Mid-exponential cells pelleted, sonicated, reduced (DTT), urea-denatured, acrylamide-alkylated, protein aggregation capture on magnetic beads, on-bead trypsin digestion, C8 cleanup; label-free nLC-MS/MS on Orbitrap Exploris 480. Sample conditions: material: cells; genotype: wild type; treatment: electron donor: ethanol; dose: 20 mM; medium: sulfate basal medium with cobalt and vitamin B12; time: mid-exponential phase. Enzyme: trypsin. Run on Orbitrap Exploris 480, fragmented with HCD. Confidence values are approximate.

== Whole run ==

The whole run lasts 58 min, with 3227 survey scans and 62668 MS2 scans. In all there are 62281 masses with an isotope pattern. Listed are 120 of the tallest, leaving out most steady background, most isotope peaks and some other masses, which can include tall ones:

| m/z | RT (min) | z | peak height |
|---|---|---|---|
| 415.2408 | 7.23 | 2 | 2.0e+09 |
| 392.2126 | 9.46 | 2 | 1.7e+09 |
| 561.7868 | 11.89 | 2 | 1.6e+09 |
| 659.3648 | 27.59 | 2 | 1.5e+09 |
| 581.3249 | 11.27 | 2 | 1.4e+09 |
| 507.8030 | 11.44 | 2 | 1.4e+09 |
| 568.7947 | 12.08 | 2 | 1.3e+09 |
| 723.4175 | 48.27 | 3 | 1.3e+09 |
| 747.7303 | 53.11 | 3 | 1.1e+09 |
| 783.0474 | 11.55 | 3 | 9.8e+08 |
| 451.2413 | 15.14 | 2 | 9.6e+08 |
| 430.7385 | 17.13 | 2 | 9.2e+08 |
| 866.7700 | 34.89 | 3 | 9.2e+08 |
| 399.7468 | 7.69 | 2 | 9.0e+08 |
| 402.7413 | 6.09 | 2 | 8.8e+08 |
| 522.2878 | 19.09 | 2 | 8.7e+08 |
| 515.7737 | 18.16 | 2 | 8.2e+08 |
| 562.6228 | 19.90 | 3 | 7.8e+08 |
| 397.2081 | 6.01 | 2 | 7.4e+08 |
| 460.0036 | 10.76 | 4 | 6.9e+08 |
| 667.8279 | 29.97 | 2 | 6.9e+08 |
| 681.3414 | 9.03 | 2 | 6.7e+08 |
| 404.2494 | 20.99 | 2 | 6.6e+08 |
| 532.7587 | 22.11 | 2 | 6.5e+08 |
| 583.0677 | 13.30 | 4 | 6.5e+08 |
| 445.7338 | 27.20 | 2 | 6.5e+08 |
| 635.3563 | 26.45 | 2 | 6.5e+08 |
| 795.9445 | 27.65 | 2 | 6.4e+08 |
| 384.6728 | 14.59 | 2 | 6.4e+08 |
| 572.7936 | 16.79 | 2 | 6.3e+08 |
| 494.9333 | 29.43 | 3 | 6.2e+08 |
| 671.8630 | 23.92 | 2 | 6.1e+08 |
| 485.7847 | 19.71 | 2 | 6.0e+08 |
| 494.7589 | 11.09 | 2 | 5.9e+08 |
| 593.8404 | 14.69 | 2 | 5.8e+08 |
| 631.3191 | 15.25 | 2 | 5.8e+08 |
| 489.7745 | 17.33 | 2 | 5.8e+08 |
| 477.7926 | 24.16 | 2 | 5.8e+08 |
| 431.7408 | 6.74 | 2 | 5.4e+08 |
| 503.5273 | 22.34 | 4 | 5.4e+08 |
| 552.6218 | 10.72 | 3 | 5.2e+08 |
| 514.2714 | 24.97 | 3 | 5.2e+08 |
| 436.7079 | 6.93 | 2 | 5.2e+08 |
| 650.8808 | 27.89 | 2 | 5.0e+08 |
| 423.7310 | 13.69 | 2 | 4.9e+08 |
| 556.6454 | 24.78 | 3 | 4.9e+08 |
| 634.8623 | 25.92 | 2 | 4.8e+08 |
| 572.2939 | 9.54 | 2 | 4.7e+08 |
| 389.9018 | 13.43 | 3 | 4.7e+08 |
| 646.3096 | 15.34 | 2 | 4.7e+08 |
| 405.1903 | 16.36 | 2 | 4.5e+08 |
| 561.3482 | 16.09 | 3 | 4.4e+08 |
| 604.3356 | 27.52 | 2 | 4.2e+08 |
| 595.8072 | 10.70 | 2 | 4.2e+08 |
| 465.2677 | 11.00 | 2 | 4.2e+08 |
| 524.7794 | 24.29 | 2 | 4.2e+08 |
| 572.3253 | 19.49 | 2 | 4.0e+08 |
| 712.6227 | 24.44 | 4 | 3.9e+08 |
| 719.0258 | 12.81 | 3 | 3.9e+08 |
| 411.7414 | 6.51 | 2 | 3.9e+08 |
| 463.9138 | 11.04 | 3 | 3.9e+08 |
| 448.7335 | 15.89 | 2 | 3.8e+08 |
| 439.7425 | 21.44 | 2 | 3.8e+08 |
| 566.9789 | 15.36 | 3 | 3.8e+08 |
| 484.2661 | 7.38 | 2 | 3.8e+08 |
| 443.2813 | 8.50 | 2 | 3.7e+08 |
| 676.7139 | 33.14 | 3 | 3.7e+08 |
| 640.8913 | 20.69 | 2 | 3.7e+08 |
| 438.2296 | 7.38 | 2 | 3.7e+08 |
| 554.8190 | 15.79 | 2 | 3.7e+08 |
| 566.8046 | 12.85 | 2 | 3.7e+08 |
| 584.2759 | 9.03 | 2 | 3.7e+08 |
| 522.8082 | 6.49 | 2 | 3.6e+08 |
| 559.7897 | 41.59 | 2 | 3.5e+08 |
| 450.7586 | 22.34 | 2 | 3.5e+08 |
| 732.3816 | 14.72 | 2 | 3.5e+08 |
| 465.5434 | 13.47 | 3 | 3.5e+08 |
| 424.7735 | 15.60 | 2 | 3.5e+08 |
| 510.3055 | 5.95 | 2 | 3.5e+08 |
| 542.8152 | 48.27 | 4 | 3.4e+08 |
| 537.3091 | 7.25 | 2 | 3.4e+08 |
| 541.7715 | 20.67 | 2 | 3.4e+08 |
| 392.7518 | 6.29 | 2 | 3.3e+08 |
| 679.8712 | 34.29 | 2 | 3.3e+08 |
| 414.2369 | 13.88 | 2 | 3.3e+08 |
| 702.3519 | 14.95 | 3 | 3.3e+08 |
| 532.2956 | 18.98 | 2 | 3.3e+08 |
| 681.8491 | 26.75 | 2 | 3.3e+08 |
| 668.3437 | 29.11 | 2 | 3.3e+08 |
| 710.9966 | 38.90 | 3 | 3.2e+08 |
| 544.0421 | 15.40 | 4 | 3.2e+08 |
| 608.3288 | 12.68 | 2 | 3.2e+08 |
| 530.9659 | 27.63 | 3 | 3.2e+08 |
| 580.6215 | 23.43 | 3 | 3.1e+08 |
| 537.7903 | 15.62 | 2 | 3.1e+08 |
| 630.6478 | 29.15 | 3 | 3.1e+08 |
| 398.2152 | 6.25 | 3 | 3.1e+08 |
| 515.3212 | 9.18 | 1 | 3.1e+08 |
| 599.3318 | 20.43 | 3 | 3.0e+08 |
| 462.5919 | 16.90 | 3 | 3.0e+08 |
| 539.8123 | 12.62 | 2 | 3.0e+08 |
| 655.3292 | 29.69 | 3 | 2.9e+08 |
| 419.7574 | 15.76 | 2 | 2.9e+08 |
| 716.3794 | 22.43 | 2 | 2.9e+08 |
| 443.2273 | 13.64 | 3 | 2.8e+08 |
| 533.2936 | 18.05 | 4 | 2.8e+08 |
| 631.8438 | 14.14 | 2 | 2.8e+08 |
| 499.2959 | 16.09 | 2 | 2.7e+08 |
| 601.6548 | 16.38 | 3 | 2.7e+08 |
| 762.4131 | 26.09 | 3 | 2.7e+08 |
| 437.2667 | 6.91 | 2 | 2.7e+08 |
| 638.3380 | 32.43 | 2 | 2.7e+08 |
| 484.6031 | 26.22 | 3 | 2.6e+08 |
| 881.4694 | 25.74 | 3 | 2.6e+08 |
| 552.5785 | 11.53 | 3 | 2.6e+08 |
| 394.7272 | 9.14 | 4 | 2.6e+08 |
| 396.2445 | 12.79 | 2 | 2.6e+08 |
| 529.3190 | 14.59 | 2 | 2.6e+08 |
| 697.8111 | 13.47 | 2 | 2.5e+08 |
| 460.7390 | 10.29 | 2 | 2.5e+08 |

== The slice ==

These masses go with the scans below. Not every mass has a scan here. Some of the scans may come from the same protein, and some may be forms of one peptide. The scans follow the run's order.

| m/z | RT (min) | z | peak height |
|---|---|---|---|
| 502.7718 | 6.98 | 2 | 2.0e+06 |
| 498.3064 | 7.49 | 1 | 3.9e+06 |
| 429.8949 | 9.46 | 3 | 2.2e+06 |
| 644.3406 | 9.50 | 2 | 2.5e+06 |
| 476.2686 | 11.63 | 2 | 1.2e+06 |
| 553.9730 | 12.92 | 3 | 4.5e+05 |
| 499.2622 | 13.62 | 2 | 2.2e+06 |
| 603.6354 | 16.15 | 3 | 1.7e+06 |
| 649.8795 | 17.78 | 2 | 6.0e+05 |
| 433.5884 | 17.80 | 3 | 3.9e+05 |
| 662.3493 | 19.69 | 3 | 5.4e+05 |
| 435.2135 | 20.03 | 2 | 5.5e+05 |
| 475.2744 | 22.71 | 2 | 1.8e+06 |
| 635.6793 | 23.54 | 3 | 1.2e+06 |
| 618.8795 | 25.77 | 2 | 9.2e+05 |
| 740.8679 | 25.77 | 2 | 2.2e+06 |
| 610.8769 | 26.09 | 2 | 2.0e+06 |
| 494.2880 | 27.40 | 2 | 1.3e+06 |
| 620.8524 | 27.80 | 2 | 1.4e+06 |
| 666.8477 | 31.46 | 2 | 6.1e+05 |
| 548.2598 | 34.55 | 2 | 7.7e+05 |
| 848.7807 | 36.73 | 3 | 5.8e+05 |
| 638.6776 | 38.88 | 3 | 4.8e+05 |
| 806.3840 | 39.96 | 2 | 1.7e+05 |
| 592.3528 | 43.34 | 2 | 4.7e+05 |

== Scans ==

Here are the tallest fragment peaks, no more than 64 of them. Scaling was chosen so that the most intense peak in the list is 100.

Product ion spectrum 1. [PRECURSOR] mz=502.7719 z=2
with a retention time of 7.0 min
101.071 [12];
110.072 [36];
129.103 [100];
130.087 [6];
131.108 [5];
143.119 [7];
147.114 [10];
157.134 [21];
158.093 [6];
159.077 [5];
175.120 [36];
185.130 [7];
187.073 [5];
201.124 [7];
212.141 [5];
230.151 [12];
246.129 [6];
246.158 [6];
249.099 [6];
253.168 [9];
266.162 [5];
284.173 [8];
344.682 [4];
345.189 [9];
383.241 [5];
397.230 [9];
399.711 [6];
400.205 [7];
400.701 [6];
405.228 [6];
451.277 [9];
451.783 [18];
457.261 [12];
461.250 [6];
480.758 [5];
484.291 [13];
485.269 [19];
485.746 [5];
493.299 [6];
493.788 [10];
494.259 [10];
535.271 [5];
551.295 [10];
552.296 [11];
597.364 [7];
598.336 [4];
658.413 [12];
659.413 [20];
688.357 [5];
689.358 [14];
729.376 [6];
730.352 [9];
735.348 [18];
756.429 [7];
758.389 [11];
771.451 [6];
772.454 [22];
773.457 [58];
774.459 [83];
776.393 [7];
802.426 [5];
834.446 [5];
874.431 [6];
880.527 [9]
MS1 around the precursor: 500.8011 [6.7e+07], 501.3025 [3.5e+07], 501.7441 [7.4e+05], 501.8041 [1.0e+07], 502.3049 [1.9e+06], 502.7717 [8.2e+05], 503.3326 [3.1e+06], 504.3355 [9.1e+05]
Best match: LRAEQMTR
Estimated probability: 0.90
Assigned peaks: 101.071 = imm Q; 158.093 = y1-NH3; 175.120 = y1; 253.168 = b2-NH3; 494.259 = precursor-NH3^2; 535.271 = y4; 598.336 = b5; 729.376 = b6; 735.348 = y6; 874.431 = y7-NH3

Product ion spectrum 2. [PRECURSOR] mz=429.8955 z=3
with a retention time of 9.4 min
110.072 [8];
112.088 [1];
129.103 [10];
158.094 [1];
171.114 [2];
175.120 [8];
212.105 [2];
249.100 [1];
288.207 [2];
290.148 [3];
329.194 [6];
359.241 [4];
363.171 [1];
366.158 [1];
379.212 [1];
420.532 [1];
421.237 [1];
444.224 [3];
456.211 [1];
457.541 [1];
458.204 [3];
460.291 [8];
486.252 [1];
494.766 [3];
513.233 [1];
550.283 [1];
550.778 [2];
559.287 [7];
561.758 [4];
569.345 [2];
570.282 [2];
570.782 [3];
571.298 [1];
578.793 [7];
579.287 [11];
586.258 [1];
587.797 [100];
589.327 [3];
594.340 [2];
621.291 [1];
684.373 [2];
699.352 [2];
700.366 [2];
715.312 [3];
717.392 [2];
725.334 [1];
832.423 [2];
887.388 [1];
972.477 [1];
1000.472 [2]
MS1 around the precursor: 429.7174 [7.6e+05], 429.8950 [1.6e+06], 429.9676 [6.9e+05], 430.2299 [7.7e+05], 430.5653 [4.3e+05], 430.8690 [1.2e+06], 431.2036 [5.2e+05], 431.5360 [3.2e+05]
Best match: IGERDQETALR
Estimated probability: 0.99
Assigned peaks: 112.088 = imm R-NH3; 158.094 = y1-NH3; 171.114 = b2; 175.120 = y1; 288.207 = y2; 359.241 = y3; 456.211 = b8-H2O^2; 458.204 = int GERD; 460.291 = y4; 486.252 = y8-NH3^2; 494.766 = y8^2; 550.283 = y9-H2O^2; 550.778 = y9-NH3^2; 559.287 = y9^2; 578.793 = y10-H2O^2; 579.287 = y10-NH3^2; 587.797 = y10^2; 589.327 = y5; 699.352 = b6; 700.366 = y6-NH3; 717.392 = y6; 832.423 = y7; 972.477 = a9; 1000.472 = b9

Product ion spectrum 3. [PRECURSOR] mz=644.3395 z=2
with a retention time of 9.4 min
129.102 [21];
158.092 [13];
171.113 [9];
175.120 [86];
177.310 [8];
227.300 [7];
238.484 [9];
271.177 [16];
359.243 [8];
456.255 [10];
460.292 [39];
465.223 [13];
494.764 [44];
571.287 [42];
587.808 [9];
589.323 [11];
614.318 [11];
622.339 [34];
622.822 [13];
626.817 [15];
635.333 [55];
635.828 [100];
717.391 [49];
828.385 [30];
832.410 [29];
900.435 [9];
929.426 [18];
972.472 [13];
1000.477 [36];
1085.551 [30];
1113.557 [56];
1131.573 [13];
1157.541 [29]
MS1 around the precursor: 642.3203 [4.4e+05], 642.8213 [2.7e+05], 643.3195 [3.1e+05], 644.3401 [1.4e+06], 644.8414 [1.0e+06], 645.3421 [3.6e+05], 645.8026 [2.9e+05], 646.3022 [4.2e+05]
Same neutral mass as scan 2, at another charge and at about the same time. Recurring here: scan 2's b9, y1, y3, y4, y5, y6, y7 and y8^2.
Best match: IGERDQETALR
Estimated probability: 0.99
Assigned peaks: 158.092 = y1-NH3; 171.113 = b2; 175.120 = y1; 271.177 = y2-NH3; 359.243 = y3; 456.255 = b4; 460.292 = y4; 465.223 = b8^2; 494.764 = y8^2; 571.287 = b5; 589.323 = y5; 635.333 = precursor-H2O^2; 635.828 = precursor-NH3^2; 717.391 = y6; 828.385 = b7; 832.410 = y7; 929.426 = b8; 972.472 = a9; 1000.477 = b9; 1113.557 = b10; 1157.541 = y10-NH3

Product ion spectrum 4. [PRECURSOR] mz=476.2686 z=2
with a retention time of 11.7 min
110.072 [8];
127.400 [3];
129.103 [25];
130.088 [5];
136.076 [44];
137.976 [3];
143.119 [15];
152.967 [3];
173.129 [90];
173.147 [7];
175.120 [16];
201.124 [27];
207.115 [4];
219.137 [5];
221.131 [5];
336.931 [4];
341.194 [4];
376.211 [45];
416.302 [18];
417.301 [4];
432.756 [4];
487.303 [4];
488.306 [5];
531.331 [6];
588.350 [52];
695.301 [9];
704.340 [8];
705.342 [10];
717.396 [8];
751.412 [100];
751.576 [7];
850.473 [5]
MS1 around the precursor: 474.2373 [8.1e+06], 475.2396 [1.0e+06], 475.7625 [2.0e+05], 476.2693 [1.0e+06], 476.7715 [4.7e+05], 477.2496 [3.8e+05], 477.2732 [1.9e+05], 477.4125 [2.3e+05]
Best match: SLYGDKIR
Estimated probability: 0.98
Assigned peaks: 136.076 = imm Y; 173.129 = a2; 175.120 = y1; 201.124 = b2; 376.211 = y6^2; 416.302 = y3; 432.756 = y7^2; 531.331 = y4; 588.350 = y5; 751.412 = y6

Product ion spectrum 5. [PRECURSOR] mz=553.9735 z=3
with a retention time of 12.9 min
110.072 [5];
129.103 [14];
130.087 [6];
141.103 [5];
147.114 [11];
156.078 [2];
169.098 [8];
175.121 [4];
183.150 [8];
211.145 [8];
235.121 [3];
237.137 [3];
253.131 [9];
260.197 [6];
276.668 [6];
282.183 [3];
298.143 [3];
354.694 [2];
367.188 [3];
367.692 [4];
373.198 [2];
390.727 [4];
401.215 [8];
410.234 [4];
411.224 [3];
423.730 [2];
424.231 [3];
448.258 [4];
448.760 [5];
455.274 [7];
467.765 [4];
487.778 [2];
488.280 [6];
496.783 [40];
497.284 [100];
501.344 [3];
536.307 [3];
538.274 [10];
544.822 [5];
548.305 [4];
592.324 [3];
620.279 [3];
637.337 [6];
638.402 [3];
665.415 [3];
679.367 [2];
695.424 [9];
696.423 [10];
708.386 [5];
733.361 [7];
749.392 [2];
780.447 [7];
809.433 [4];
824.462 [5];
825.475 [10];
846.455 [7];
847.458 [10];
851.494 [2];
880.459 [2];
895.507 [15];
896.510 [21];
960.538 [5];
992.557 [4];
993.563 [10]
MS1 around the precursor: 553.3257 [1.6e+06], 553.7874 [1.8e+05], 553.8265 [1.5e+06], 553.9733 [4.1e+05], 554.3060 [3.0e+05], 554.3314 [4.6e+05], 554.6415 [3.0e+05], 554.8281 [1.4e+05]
Best match: LRGGAPLDATAVHPER
Estimated probability: 0.99
Assigned peaks: 110.072 = imm H; 175.121 = y1; 276.668 = b6^2; 354.694 = y6^2; 390.727 = b8^2; 401.215 = y3; 455.274 = b5; 467.765 = b10-H2O^2; 538.274 = y4; 637.337 = y5; 665.415 = b7; 708.386 = y6; 780.447 = b8; 809.433 = y7; 880.459 = y8
Probable co-eluting peptide: LPAEGHGALLK/2 at m/z 553.33, with 147.114 = y1; 211.145 = b2; 260.197 = y2; 282.183 = b3; 411.224 = b4; 501.344 = y5; 638.402 = y6; 695.424 = y7; 733.361 = b8; 824.462 = y8; 846.455 = b9; 895.507 = y9; 992.557 = y10

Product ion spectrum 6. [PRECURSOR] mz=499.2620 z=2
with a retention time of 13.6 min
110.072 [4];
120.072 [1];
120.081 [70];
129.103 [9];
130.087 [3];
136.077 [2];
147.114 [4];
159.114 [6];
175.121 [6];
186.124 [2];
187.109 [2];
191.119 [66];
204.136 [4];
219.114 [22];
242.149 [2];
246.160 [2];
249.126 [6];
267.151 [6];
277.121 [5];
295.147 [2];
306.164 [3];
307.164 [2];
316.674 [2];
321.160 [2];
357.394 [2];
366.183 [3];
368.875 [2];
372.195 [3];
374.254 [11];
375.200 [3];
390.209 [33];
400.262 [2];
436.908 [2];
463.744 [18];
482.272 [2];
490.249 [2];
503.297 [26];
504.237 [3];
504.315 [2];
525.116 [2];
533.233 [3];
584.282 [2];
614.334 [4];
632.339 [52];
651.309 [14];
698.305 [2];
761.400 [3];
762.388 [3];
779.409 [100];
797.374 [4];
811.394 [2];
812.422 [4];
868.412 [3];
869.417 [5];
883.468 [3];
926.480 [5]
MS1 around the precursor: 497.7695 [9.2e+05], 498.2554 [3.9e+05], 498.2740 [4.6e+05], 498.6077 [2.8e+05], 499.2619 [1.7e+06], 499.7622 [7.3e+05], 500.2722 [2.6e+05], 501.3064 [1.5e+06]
Best match: AFFEEARK
Estimated probability: 0.99
Assigned peaks: 120.081 = imm F; 129.103 = y1-H2O; 130.087 = y1-NH3; 147.114 = y1; 191.119 = a2; 219.114 = b2; 249.126 = int FE-CO; 267.151 = int FF-CO; 277.121 = int FE; 295.147 = int FF; 316.674 = y5^2; 366.183 = b3; 374.254 = y3; 390.209 = y6^2; 463.744 = y7^2; 503.297 = y4; 614.334 = y5-H2O; 632.339 = y5; 761.400 = y6-H2O; 762.388 = y6-NH3; 779.409 = y6; 926.480 = y7

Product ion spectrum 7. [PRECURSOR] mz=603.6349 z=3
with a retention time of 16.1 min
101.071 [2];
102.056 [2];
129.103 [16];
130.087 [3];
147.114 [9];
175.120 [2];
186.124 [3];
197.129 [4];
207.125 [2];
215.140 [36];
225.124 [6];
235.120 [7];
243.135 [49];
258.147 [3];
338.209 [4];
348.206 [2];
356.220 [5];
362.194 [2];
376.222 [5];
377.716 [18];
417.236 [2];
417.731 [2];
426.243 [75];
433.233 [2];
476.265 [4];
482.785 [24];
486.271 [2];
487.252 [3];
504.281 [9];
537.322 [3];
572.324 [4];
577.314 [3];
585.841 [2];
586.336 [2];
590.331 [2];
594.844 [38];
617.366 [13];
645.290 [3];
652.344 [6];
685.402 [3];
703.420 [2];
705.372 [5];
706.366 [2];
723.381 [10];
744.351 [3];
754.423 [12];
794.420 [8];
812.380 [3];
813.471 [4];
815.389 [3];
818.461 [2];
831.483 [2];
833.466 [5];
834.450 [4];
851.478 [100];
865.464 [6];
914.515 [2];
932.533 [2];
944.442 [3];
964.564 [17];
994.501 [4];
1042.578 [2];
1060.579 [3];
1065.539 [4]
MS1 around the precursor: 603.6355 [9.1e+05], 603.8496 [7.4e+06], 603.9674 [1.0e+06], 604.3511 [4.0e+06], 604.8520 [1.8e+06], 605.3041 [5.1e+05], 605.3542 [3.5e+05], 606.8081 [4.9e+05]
Best match: GKDSEQVAEAAADAYKR
Estimated probability: 0.90
Assigned peaks: 101.071 = imm Q; 102.056 = imm E; 175.120 = y1; 186.124 = b2; 362.194 = y6^2; 433.233 = y8^2; 537.322 = y4; 645.290 = b6; 652.344 = y5; 705.372 = y6-H2O; 706.366 = y6-NH3; 723.381 = y6; 744.351 = b7; 794.420 = y7; 812.380 = y15^2; 815.389 = b8; 865.464 = y8; 944.442 = b9; 994.501 = y9; 1065.539 = y10
Probable co-eluting peptide: EILPHIQTQK/2 at m/z 603.85, with 147.114 = y1; 243.135 = b2; 356.220 = b3; 376.222 = y3; 504.281 = y4; 590.331 = b5; 617.366 = y5; 703.420 = b6; 754.423 = y6; 851.478 = y7; 964.564 = y8; 1060.579 = b9

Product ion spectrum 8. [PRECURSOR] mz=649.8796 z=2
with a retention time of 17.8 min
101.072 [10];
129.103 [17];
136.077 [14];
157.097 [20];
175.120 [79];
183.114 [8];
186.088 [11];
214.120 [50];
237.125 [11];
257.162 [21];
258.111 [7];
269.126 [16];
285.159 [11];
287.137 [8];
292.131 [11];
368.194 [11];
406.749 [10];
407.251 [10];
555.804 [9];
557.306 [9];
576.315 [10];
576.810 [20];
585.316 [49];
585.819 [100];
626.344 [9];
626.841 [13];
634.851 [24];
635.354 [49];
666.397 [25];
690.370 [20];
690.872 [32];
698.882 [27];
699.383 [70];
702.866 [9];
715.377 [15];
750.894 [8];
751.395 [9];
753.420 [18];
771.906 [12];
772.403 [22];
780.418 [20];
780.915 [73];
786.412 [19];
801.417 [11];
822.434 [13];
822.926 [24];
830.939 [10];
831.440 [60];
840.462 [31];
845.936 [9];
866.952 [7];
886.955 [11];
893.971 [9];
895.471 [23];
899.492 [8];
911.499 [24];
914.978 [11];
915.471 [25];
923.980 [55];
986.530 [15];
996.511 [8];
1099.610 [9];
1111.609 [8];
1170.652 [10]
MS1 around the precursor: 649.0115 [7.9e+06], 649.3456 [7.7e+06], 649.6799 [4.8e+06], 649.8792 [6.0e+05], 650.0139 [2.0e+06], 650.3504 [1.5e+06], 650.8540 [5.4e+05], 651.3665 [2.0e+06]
Best match: KALSIAPSDAGLR
Estimated probability: 0.99
Assigned peaks: 175.120 = y1; 183.114 = b2-NH3; 585.819 = y12^2; 715.377 = y7; 786.412 = y8; 899.492 = y9; 986.530 = y10; 1099.610 = y11; 1170.652 = y12

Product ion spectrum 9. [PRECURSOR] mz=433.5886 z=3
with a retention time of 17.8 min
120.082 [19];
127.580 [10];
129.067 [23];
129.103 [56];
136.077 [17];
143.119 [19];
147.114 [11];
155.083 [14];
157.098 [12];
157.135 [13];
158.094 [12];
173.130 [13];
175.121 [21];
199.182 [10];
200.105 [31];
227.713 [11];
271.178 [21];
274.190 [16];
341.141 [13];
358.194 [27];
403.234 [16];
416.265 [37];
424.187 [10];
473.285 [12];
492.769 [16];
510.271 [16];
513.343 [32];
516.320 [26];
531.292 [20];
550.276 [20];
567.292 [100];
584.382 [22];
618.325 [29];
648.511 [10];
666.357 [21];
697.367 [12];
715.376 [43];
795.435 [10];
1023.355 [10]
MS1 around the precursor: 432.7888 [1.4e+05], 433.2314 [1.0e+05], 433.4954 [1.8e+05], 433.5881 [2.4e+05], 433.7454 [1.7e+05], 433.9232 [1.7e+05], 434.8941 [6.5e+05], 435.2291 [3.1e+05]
Best match: KALSIAPSDAGLR
Estimated probability: 0.99
Assigned peaks: 158.094 = y1-NH3; 175.121 = y1; 271.178 = y2-NH3; 358.194 = y7^2; 416.265 = y4; 513.343 = b5; 531.292 = y5; 584.382 = b6; 618.325 = y6; 697.367 = y7-H2O; 715.376 = y7

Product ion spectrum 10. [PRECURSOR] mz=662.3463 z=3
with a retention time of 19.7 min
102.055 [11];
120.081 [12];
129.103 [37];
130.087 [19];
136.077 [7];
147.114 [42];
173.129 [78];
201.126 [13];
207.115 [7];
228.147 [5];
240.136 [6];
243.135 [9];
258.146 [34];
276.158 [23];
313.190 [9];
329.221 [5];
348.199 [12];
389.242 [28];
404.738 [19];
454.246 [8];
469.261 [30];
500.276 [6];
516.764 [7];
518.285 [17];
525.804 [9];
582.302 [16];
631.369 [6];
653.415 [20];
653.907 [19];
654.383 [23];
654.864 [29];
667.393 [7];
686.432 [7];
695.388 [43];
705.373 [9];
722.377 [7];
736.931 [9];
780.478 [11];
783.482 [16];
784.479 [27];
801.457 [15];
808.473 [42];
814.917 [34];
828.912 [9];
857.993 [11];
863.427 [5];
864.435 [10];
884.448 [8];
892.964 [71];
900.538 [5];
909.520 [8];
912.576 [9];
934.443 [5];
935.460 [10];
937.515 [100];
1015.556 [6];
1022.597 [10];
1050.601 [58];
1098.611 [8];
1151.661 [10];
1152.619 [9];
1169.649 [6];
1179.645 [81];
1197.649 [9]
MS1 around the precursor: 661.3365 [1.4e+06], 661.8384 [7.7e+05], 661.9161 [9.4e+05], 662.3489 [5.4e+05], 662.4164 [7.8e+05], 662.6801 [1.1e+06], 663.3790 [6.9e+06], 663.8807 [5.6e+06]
Best match: SIGVGQYQHDVDQAALRK
Estimated probability: 0.99
Assigned peaks: 129.103 = y1-H2O; 130.087 = y1-NH3; 136.077 = imm Y; 147.114 = y1; 173.129 = a2; 201.126 = b2; 240.136 = b3-H2O; 258.146 = b3; 686.432 = y6; 705.373 = b7; 722.377 = y12^2; 801.457 = y7; 814.917 = y14^2; 864.435 = y15^2; 884.448 = y16-NH3^2; 892.964 = y16^2; 900.538 = y8; 1015.556 = y9; 1152.619 = y10

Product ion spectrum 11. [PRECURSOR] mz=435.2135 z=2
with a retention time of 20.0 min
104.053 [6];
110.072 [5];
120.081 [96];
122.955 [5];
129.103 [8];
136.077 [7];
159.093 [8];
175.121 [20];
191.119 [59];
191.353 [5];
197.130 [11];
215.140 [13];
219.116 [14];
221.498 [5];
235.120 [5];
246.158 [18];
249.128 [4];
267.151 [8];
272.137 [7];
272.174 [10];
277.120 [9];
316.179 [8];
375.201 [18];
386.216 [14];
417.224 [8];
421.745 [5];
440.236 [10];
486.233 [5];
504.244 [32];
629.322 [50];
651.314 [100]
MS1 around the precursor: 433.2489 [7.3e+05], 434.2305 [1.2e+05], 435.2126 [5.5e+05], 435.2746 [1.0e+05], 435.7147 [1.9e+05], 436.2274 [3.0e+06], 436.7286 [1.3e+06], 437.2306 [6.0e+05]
Relative to scan 6, the neutral mass is about 128.10 Da lighter. The peaks in common include that scan's b2. Shifted by that mass: scan 6's y3 to 246.158 (y2 here), y4 to 375.201 (y3 here), y5 to 504.244 (y4 here), y6 to 651.314 (y5 here).
Best match: AFFEEAR
Estimated probability: 0.99
Assigned peaks: 120.081 = imm F; 175.121 = y1; 191.119 = a2; 219.116 = b2; 246.158 = y2; 277.120 = int FE; 375.201 = y3; 486.233 = y4-H2O; 504.244 = y4; 651.314 = y5

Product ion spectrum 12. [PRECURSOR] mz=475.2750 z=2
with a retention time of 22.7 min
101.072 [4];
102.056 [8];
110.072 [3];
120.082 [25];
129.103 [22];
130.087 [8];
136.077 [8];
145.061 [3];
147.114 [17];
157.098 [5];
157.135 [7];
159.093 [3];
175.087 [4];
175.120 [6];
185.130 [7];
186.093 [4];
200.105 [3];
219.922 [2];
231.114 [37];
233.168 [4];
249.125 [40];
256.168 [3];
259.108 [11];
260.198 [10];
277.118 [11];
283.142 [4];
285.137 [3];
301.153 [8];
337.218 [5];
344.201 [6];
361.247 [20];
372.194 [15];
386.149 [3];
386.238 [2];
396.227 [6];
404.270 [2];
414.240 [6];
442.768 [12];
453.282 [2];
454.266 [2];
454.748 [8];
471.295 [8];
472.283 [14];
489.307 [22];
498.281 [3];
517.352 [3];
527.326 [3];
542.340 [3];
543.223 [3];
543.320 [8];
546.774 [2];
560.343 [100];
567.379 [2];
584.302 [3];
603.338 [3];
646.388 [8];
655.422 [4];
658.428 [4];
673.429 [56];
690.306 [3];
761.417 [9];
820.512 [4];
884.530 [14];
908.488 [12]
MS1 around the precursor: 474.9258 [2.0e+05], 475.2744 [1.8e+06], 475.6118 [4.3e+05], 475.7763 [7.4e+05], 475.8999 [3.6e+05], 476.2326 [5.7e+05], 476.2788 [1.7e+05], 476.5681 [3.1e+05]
Best match: EFLAQTLK
Estimated probability: 0.99
Assigned peaks: 101.072 = imm Q; 102.056 = a1; 120.082 = imm F; 129.103 = y1-H2O; 130.087 = y1-NH3; 147.114 = y1; 157.135 = int LA-CO; 185.130 = int LA; 200.105 = int AQ; 249.125 = a2; 259.108 = b2-H2O; 260.198 = y2; 277.118 = b2; 283.142 = int AQT-H2O; 301.153 = int AQT; 337.218 = y6^2; 361.247 = y3; 372.194 = b3-H2O; 414.240 = int LAQT; 471.295 = y4-H2O; 472.283 = y4-NH3; 489.307 = y4; 543.320 = y5-NH3; 560.343 = y5; 655.422 = y6-H2O; 673.429 = y6

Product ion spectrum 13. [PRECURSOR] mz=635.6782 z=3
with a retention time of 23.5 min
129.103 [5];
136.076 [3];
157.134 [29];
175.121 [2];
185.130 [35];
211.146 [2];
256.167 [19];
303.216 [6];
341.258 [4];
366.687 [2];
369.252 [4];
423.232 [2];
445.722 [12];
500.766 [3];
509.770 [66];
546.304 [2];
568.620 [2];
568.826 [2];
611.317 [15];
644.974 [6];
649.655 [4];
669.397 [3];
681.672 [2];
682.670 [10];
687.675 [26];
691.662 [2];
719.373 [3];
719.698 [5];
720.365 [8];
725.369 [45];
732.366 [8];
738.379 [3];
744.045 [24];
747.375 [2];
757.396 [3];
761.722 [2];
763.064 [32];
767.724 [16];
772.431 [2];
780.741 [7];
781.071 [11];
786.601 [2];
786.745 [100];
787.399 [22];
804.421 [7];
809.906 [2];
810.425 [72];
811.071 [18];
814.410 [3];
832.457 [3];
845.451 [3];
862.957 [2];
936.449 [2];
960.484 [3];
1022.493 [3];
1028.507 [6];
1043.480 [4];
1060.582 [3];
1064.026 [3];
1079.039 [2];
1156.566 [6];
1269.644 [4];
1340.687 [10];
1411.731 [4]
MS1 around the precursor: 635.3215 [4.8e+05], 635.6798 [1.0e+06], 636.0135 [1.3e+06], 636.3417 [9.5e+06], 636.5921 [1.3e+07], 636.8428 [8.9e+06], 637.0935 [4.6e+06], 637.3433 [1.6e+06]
Best match: KAVIGEAYLDLGEGDKAR
Estimated probability: 0.90
Assigned peaks: 136.076 = imm Y; 175.121 = y1; 366.687 = y7^2; 423.232 = y8^2; 546.304 = y5; 669.397 = b7; 732.366 = y7; 738.379 = y14-H2O^2; 747.375 = y14^2; 757.396 = b15-H2O^2; 832.457 = b8; 845.451 = y8; 960.484 = y9; 1060.582 = b10

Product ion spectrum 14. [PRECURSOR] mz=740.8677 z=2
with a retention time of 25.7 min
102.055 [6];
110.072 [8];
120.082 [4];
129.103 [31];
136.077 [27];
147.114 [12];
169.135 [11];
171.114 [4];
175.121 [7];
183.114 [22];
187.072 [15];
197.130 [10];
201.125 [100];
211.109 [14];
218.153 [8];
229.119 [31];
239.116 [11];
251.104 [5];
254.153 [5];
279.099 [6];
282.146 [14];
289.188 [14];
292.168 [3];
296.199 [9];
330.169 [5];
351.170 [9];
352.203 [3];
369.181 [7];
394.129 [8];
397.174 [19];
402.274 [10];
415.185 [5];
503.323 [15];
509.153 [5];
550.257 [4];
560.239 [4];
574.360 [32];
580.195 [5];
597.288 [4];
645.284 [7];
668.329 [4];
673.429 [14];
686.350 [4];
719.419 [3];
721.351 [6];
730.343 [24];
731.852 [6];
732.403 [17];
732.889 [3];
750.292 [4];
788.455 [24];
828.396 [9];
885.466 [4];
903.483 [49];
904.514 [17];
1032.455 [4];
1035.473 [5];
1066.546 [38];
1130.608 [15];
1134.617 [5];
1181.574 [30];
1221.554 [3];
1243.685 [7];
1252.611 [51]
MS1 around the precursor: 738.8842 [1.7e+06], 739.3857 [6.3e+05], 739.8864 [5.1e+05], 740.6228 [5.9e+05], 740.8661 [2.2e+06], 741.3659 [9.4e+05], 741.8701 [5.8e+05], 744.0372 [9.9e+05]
Best match: EVADYDDVATLAAK
Estimated probability: 0.99
Assigned peaks: 102.055 = a1; 129.103 = y1-H2O; 136.077 = imm Y; 147.114 = y1; 171.114 = int VA; 187.072 = int AD; 201.125 = a2; 211.109 = b2-H2O; 218.153 = y2; 229.119 = b2; 251.104 = int DY-CO; 279.099 = int DY; 282.146 = b3-H2O; 289.188 = y3; 394.129 = int DYD; 397.174 = b4-H2O; 402.274 = y4; 415.185 = b4; 503.323 = y5; 509.153 = int DYDD; 560.239 = b5-H2O; 574.360 = y6; 673.429 = y7; 788.455 = y8; 885.466 = y9-H2O; 903.483 = y9; 1066.546 = y10; 1181.574 = y11; 1252.611 = y12

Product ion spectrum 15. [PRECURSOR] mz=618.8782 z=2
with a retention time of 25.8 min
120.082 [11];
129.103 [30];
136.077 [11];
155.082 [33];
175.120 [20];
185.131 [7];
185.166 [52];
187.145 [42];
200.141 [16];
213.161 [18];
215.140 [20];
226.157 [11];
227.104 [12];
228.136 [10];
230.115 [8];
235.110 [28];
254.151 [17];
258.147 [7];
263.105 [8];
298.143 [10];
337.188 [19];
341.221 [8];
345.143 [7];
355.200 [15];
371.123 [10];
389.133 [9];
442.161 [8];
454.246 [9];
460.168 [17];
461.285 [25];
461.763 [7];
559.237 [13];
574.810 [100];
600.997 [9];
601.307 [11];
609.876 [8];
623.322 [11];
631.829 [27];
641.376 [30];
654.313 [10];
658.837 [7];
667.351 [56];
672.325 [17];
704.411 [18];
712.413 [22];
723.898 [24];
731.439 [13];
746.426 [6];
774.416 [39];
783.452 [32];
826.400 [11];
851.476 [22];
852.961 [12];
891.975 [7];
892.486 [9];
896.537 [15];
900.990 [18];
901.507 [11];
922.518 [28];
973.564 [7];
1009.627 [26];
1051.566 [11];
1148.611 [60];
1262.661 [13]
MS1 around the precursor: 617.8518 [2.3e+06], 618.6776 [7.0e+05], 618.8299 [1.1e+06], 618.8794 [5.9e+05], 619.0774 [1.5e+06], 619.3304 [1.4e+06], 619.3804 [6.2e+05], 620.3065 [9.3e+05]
Best match: QVLLAAPLGQAR
Estimated probability: 0.99
Assigned peaks: 175.120 = y1; 200.141 = a2; 228.136 = b2; 341.221 = b3; 609.876 = precursor-H2O^2; 641.376 = y6; 712.413 = y7; 783.452 = y8; 896.537 = y9; 1009.627 = y10

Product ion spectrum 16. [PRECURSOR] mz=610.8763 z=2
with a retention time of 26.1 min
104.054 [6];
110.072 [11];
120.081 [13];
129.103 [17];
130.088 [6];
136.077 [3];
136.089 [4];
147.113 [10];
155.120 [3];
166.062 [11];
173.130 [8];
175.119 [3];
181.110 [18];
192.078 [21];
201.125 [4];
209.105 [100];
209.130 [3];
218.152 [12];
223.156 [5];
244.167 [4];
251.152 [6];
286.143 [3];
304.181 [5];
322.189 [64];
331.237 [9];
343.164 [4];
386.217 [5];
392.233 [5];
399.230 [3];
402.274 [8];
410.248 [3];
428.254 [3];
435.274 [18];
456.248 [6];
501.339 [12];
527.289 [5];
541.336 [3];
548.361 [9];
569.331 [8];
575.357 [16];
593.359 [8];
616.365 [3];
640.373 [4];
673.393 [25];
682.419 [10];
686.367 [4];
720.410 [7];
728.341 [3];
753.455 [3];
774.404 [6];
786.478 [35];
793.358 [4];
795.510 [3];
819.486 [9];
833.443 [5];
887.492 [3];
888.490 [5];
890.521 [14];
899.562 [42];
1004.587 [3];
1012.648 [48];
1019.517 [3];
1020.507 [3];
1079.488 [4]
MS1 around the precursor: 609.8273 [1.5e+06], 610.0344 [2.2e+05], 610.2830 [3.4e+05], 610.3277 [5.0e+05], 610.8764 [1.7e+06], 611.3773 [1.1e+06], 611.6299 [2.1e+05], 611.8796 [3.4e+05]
Best match: AHLLLGDVALAK
Estimated probability: 0.99
Assigned peaks: 110.072 = imm H; 129.103 = y1-H2O; 130.088 = y1-NH3; 147.113 = y1; 181.110 = a2; 201.125 = y2-NH3; 209.105 = b2; 218.152 = y2; 223.156 = int HL-CO; 251.152 = int HL; 286.143 = int LGD; 304.181 = b3-H2O; 322.189 = b3; 331.237 = y3; 343.164 = int GDVA; 399.230 = int LLGD; 402.274 = y4; 410.248 = b8^2; 435.274 = b4; 501.339 = y5; 548.361 = b5; 575.357 = y11^2; 616.365 = y6; 673.393 = y7; 720.410 = b7; 786.478 = y8; 819.486 = b8; 890.521 = b9; 899.562 = y9; 1012.648 = y10

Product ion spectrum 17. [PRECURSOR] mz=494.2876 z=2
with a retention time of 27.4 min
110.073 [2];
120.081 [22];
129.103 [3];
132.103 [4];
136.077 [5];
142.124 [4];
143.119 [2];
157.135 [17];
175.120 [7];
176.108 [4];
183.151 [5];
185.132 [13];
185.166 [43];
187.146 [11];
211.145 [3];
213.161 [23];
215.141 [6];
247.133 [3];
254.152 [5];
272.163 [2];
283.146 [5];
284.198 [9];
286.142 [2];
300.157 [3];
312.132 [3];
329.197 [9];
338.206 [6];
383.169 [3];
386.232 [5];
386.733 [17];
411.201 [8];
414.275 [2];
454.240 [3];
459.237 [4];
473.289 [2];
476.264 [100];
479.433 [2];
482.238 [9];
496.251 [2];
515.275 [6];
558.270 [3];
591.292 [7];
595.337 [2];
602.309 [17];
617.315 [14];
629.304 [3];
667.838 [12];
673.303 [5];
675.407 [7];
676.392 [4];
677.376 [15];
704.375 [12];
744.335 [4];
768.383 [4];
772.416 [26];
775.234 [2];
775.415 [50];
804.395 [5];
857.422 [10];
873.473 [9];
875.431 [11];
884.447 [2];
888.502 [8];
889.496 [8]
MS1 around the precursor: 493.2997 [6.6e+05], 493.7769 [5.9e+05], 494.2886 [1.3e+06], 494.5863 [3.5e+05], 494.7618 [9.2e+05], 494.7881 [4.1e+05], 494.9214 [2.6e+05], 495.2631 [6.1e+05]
Best match: VLALDPGFR
Estimated probability: 0.99
Assigned peaks: 120.081 = imm F; 175.120 = y1; 185.166 = a2; 213.161 = b2; 284.198 = b3; 300.157 = int ALD; 459.237 = y4-NH3; 476.264 = y4; 591.292 = y5; 704.375 = y6; 775.415 = y7; 888.502 = y8

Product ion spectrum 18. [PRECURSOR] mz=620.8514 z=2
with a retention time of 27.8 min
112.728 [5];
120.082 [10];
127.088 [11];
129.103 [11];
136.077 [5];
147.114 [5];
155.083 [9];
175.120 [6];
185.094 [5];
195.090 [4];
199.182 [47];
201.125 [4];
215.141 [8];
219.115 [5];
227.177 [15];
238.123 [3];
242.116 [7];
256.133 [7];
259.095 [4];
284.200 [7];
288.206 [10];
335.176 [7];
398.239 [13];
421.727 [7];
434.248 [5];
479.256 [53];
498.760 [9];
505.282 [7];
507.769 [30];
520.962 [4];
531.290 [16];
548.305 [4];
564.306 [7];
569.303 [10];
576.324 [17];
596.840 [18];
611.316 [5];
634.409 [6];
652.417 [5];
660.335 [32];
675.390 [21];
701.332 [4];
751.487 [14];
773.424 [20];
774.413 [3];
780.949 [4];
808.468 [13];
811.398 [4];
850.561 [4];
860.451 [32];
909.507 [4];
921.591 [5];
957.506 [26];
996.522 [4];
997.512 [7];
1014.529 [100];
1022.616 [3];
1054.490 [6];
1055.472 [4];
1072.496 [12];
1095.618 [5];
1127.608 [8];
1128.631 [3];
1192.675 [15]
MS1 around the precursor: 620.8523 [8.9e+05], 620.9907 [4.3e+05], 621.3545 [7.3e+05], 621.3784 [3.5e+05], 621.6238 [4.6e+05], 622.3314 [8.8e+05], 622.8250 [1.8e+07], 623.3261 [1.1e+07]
Best match: LLGPSLENELR
Estimated probability: 0.99
Assigned peaks: 127.088 = int GP-CO; 155.083 = int GP; 175.120 = y1; 185.094 = int PS; 199.182 = a2; 201.125 = int SL; 227.177 = b2; 242.116 = int GPS; 284.200 = b3; 288.206 = y2; 421.727 = y7-H2O^2; 479.256 = y8^2; 498.760 = y9-H2O^2; 507.769 = y9^2; 531.290 = y4; 564.306 = y10^2; 660.335 = y5; 773.424 = y6; 860.451 = y7; 957.506 = y8; 996.522 = y9-H2O; 997.512 = y9-NH3; 1014.529 = y9; 1127.608 = y10
Probable co-eluting peptide: EEIKEAEAGDIVAAVGMK/3 at m/z 620.66, with 147.114 = y1; 259.095 = b2; 335.176 = y3; 434.248 = y4; 505.282 = y5; 576.324 = y6; 675.390 = y7

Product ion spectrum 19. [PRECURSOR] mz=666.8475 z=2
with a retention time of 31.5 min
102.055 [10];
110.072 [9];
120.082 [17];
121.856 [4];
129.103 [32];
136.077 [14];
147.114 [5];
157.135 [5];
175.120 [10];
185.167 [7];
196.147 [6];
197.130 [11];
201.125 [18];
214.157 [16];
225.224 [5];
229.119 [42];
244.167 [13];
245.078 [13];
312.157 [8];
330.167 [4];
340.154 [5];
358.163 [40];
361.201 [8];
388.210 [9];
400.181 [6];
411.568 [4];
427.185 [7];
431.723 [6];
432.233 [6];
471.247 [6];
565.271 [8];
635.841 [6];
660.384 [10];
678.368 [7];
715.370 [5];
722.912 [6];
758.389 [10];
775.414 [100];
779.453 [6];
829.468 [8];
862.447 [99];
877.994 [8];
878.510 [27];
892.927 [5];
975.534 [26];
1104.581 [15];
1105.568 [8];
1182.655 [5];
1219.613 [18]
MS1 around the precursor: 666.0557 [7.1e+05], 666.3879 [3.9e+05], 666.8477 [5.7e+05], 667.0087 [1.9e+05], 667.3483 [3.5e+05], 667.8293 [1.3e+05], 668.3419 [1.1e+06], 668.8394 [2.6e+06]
Best match: LDELSPLNFER
Estimated probability: 0.99
Assigned peaks: 102.055 = imm E; 120.082 = imm F; 175.120 = y1; 201.125 = a2; 229.119 = b2; 245.078 = int DE; 330.167 = a3; 340.154 = b3-H2O; 358.163 = b3; 388.210 = y6^2; 431.723 = y7^2; 471.247 = b4; 565.271 = y4; 678.368 = y5; 758.389 = y6-NH3; 775.414 = y6; 862.447 = y7; 975.534 = y8; 1104.581 = y9; 1219.613 = y10

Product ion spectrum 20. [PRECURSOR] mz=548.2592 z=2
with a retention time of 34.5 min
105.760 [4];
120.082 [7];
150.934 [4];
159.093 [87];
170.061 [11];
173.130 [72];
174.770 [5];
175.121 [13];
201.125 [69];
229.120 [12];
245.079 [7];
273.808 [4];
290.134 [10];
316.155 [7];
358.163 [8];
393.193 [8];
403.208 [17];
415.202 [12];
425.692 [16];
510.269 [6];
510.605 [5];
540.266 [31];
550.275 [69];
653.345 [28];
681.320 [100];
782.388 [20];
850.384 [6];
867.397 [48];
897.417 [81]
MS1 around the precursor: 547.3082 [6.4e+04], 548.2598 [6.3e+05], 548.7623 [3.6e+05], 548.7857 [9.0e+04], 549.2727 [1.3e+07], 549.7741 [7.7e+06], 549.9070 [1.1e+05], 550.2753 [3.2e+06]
Best match: DLWMFNNR
Estimated probability: 0.99
Assigned peaks: 120.082 = imm F; 159.093 = imm W; 175.121 = y1; 201.125 = a2; 229.120 = b2; 403.208 = y3; 415.202 = b3; 425.692 = y6-NH3^2; 550.275 = y4; 681.320 = y5; 867.397 = y6

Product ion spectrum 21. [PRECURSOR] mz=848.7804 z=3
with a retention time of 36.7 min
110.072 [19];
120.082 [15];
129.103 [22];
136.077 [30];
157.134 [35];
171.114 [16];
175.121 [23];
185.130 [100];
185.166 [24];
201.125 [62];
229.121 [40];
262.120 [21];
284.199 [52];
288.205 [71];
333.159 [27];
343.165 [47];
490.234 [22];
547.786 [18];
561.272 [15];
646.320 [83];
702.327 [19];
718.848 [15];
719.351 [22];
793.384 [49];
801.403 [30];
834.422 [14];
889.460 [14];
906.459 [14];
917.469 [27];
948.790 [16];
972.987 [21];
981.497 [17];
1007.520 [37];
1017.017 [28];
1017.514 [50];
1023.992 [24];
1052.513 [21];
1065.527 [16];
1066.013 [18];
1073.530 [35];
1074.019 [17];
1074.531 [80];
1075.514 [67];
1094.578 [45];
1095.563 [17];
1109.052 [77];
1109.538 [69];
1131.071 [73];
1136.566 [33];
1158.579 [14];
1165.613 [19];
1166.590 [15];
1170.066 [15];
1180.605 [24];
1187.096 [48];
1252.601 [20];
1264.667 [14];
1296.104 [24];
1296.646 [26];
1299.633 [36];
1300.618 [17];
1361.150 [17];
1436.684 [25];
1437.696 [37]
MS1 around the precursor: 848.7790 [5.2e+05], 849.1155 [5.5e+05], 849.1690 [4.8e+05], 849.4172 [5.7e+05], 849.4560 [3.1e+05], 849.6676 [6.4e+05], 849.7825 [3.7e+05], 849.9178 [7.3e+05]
Best match: LAVLDAQGNLLHYETIFPTGSER
Estimated probability: 0.99
Assigned peaks: 110.072 = imm H; 120.082 = imm F; 136.077 = imm Y; 157.134 = a2; 171.114 = int AV; 175.121 = y1; 185.130 = b2; 284.199 = b3; 646.320 = y6; 718.848 = y12^2; 719.351 = y12^2 13C; 793.384 = y7; 917.469 = y16^2; 972.987 = y17-NH3^2; 981.497 = y17^2; 1007.520 = y9; 1017.017 = y18^2; 1017.514 = y18^2 13C; 1065.527 = y19-H2O^2; 1066.013 = y19-NH3^2; 1074.531 = y19^2; 1131.071 = y20^2; 1136.566 = y10; 1180.605 = y21^2; 1299.633 = y11; 1436.684 = y12; 1437.696 = y12 13C
Probable co-eluting peptide: DINFALESMGVAVEYSHHEVAPSQHEIDLR/4 at m/z 849.17, with 229.121 = b2; 288.205 = y2; 343.165 = b3; 490.234 = b4; 561.272 = b5; 1264.667 = y11

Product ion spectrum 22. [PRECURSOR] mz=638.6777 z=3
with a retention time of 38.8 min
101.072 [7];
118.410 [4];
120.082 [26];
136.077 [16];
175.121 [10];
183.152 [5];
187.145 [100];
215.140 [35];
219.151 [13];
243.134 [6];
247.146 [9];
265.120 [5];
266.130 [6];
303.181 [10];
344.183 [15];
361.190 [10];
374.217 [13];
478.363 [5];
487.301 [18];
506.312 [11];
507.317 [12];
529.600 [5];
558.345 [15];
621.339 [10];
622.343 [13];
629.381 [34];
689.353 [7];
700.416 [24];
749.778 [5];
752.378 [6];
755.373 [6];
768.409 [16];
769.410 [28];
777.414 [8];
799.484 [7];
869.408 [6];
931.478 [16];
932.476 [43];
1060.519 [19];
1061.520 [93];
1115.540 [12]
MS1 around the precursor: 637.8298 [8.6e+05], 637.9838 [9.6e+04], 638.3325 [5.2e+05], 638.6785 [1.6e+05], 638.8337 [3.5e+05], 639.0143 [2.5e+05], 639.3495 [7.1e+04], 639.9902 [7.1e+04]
Best match: FVNPEKDVADVAAALAGAR
Estimated probability: 0.99
Assigned peaks: 120.082 = imm F; 175.121 = y1; 219.151 = a2; 247.146 = b2; 303.181 = y3; 361.190 = b3; 374.217 = y4; 487.301 = y5; 558.345 = y6; 629.381 = y7; 700.416 = y8; 768.409 = y16-H2O^2; 777.414 = y16^2; 799.484 = y9; 1115.540 = b10
Probable co-eluting peptide: TIEYFDAFLR/2 at m/z 637.83, with 215.140 = b2; 344.183 = b3; 506.312 = y4; 621.339 = y5; 931.478 = y7; 1060.519 = y8

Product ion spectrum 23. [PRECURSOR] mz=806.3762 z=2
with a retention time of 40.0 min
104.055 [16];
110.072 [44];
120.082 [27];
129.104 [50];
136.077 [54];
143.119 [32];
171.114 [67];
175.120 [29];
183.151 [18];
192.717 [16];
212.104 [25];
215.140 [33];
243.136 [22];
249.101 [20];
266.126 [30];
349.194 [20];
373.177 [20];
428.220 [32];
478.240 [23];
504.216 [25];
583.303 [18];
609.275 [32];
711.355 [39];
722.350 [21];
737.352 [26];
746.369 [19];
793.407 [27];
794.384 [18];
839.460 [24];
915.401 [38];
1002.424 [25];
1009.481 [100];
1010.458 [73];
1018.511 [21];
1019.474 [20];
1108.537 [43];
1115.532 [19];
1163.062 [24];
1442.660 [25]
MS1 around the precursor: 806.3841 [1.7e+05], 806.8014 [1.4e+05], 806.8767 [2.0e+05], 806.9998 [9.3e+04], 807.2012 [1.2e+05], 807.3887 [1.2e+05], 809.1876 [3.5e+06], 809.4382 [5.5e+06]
Best match: VASDMVSEALMEMAK
Estimated probability: 0.90
Assigned peaks: 104.055 = imm M; 129.104 = y1-H2O; 143.119 = a2; 171.114 = b2; 349.194 = y3; 373.177 = b4; 478.240 = y4; 504.216 = b5; 609.275 = y5; 722.350 = y6; 793.407 = y7; 1009.481 = y9; 1108.537 = y10

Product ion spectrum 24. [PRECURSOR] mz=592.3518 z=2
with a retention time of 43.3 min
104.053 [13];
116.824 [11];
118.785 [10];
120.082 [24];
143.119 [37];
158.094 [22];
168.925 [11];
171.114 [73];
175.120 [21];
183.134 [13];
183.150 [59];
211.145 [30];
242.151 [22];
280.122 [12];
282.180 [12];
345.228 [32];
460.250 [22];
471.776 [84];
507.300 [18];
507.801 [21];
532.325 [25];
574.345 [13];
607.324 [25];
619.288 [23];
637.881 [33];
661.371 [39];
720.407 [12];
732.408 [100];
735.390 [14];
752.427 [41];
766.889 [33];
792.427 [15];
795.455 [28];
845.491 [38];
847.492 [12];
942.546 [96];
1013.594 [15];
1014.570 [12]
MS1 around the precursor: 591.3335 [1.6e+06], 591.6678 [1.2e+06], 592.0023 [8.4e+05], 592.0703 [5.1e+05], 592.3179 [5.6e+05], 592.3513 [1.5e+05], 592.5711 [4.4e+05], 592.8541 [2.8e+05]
Best match: GLAPLAELLMR
Estimated probability: 0.99
Assigned peaks: 104.053 = imm M; 143.119 = a2; 158.094 = y1-NH3; 171.114 = b2; 175.120 = y1; 183.150 = int PL-CO; 211.145 = int PL; 242.151 = b3; 282.180 = int LAP; 471.776 = y8^2; 507.300 = y9^2; 507.801 = y9^2 13C; 532.325 = y4; 661.371 = y5; 732.408 = y6; 845.491 = y7; 942.546 = y8; 1013.594 = y9

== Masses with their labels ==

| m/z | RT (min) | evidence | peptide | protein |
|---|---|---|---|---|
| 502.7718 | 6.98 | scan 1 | LRAEQMTR | Histidine kinase (A0A4P6I4Z7) |
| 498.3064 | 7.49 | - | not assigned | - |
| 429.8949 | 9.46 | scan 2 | IGERDQETALR | Histidine kinase (A0A4P6I4Z7) |
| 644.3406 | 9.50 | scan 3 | IGERDQETALR | Histidine kinase (A0A4P6I4Z7) |
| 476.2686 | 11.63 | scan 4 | SLYGDKIR | Histidine kinase (A0A4P6I4Z7) |
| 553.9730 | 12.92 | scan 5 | LRGGAPLDATAVHPER | RNA-binding transcriptional accessory protein (A0A4P6HQJ6) |
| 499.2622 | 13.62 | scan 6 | AFFEEARK | Histidine kinase (A0A4P6I4Z7) |
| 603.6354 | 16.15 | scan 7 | GKDSEQVAEAAADAYKR | RNA-binding transcriptional accessory protein (A0A4P6HQJ6) |
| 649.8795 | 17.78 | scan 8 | KALSIAPSDAGLR | Histidine kinase (A0A4P6I4Z7) |
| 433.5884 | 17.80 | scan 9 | KALSIAPSDAGLR | Histidine kinase (A0A4P6I4Z7) |
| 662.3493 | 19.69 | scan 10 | SIGVGQYQHDVDQAALRK | RNA-binding transcriptional accessory protein (A0A4P6HQJ6) |
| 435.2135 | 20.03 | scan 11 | AFFEEAR | Histidine kinase (A0A4P6I4Z7) |
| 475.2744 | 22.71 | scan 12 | EFLAQTLK | Histidine kinase (A0A4P6I4Z7) |
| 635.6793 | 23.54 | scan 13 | KAVIGEAYLDLGEGDKAR | Histidine kinase (A0A4P6I4Z7) |
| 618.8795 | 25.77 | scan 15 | QVLLAAPLGQAR | RNA-binding transcriptional accessory protein (A0A4P6HQJ6) |
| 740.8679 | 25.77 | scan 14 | EVADYDDVATLAAK | Histidine kinase (A0A4P6I4Z7) |
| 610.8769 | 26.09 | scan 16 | AHLLLGDVALAK | Histidine kinase (A0A4P6I4Z7) |
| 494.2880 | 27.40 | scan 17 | VLALDPGFR | RNA-binding transcriptional accessory protein (A0A4P6HQJ6) |
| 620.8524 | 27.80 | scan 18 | LLGPSLENELR | RNA-binding transcriptional accessory protein (A0A4P6HQJ6) |
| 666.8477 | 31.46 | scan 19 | LDELSPLNFER | Histidine kinase (A0A4P6I4Z7) |
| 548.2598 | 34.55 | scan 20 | DLWMFNNR | Histidine kinase (A0A4P6I4Z7) |
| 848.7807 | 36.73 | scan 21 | LAVLDAQGNLLHYETIFPTGSER | RNA-binding transcriptional accessory protein (A0A4P6HQJ6) |
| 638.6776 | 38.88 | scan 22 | FVNPEKDVADVAAALAGAR | RNA-binding transcriptional accessory protein (A0A4P6HQJ6) |
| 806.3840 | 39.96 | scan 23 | VASDMVSEALMEMAK | Histidine kinase (A0A4P6I4Z7) |
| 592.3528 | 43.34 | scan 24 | GLAPLAELLMR | RNA-binding transcriptional accessory protein (A0A4P6HQJ6) |

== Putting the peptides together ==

- Scans 1, 2, 3, 4, 6, 8, 9, 11, 12, 13, 14, 16, 19, 20 and 23: 13 peptides of Histidine kinase (C3Y92_18395, A0A4P6I4Z7, Solidesulfovibrio carbinolicus). These scans cover residues 7-14, 60-73, 104-111, 195-206, 253-289, 294-308, 310-320, 337-344, 363-375 and 431-438 of its 455 residues.
- Scans 5, 7, 10, 15, 17, 18, 21, 22 and 24: 9 peptides of RNA-binding transcriptional accessory protein (C3Y92_09835, A0A4P6HQJ6, Solidesulfovibrio carbinolicus). These scans cover residues 121-131, 144-162, 258-285, 306-326, 331-353, 450-467 and 542-557 of its 713 residues.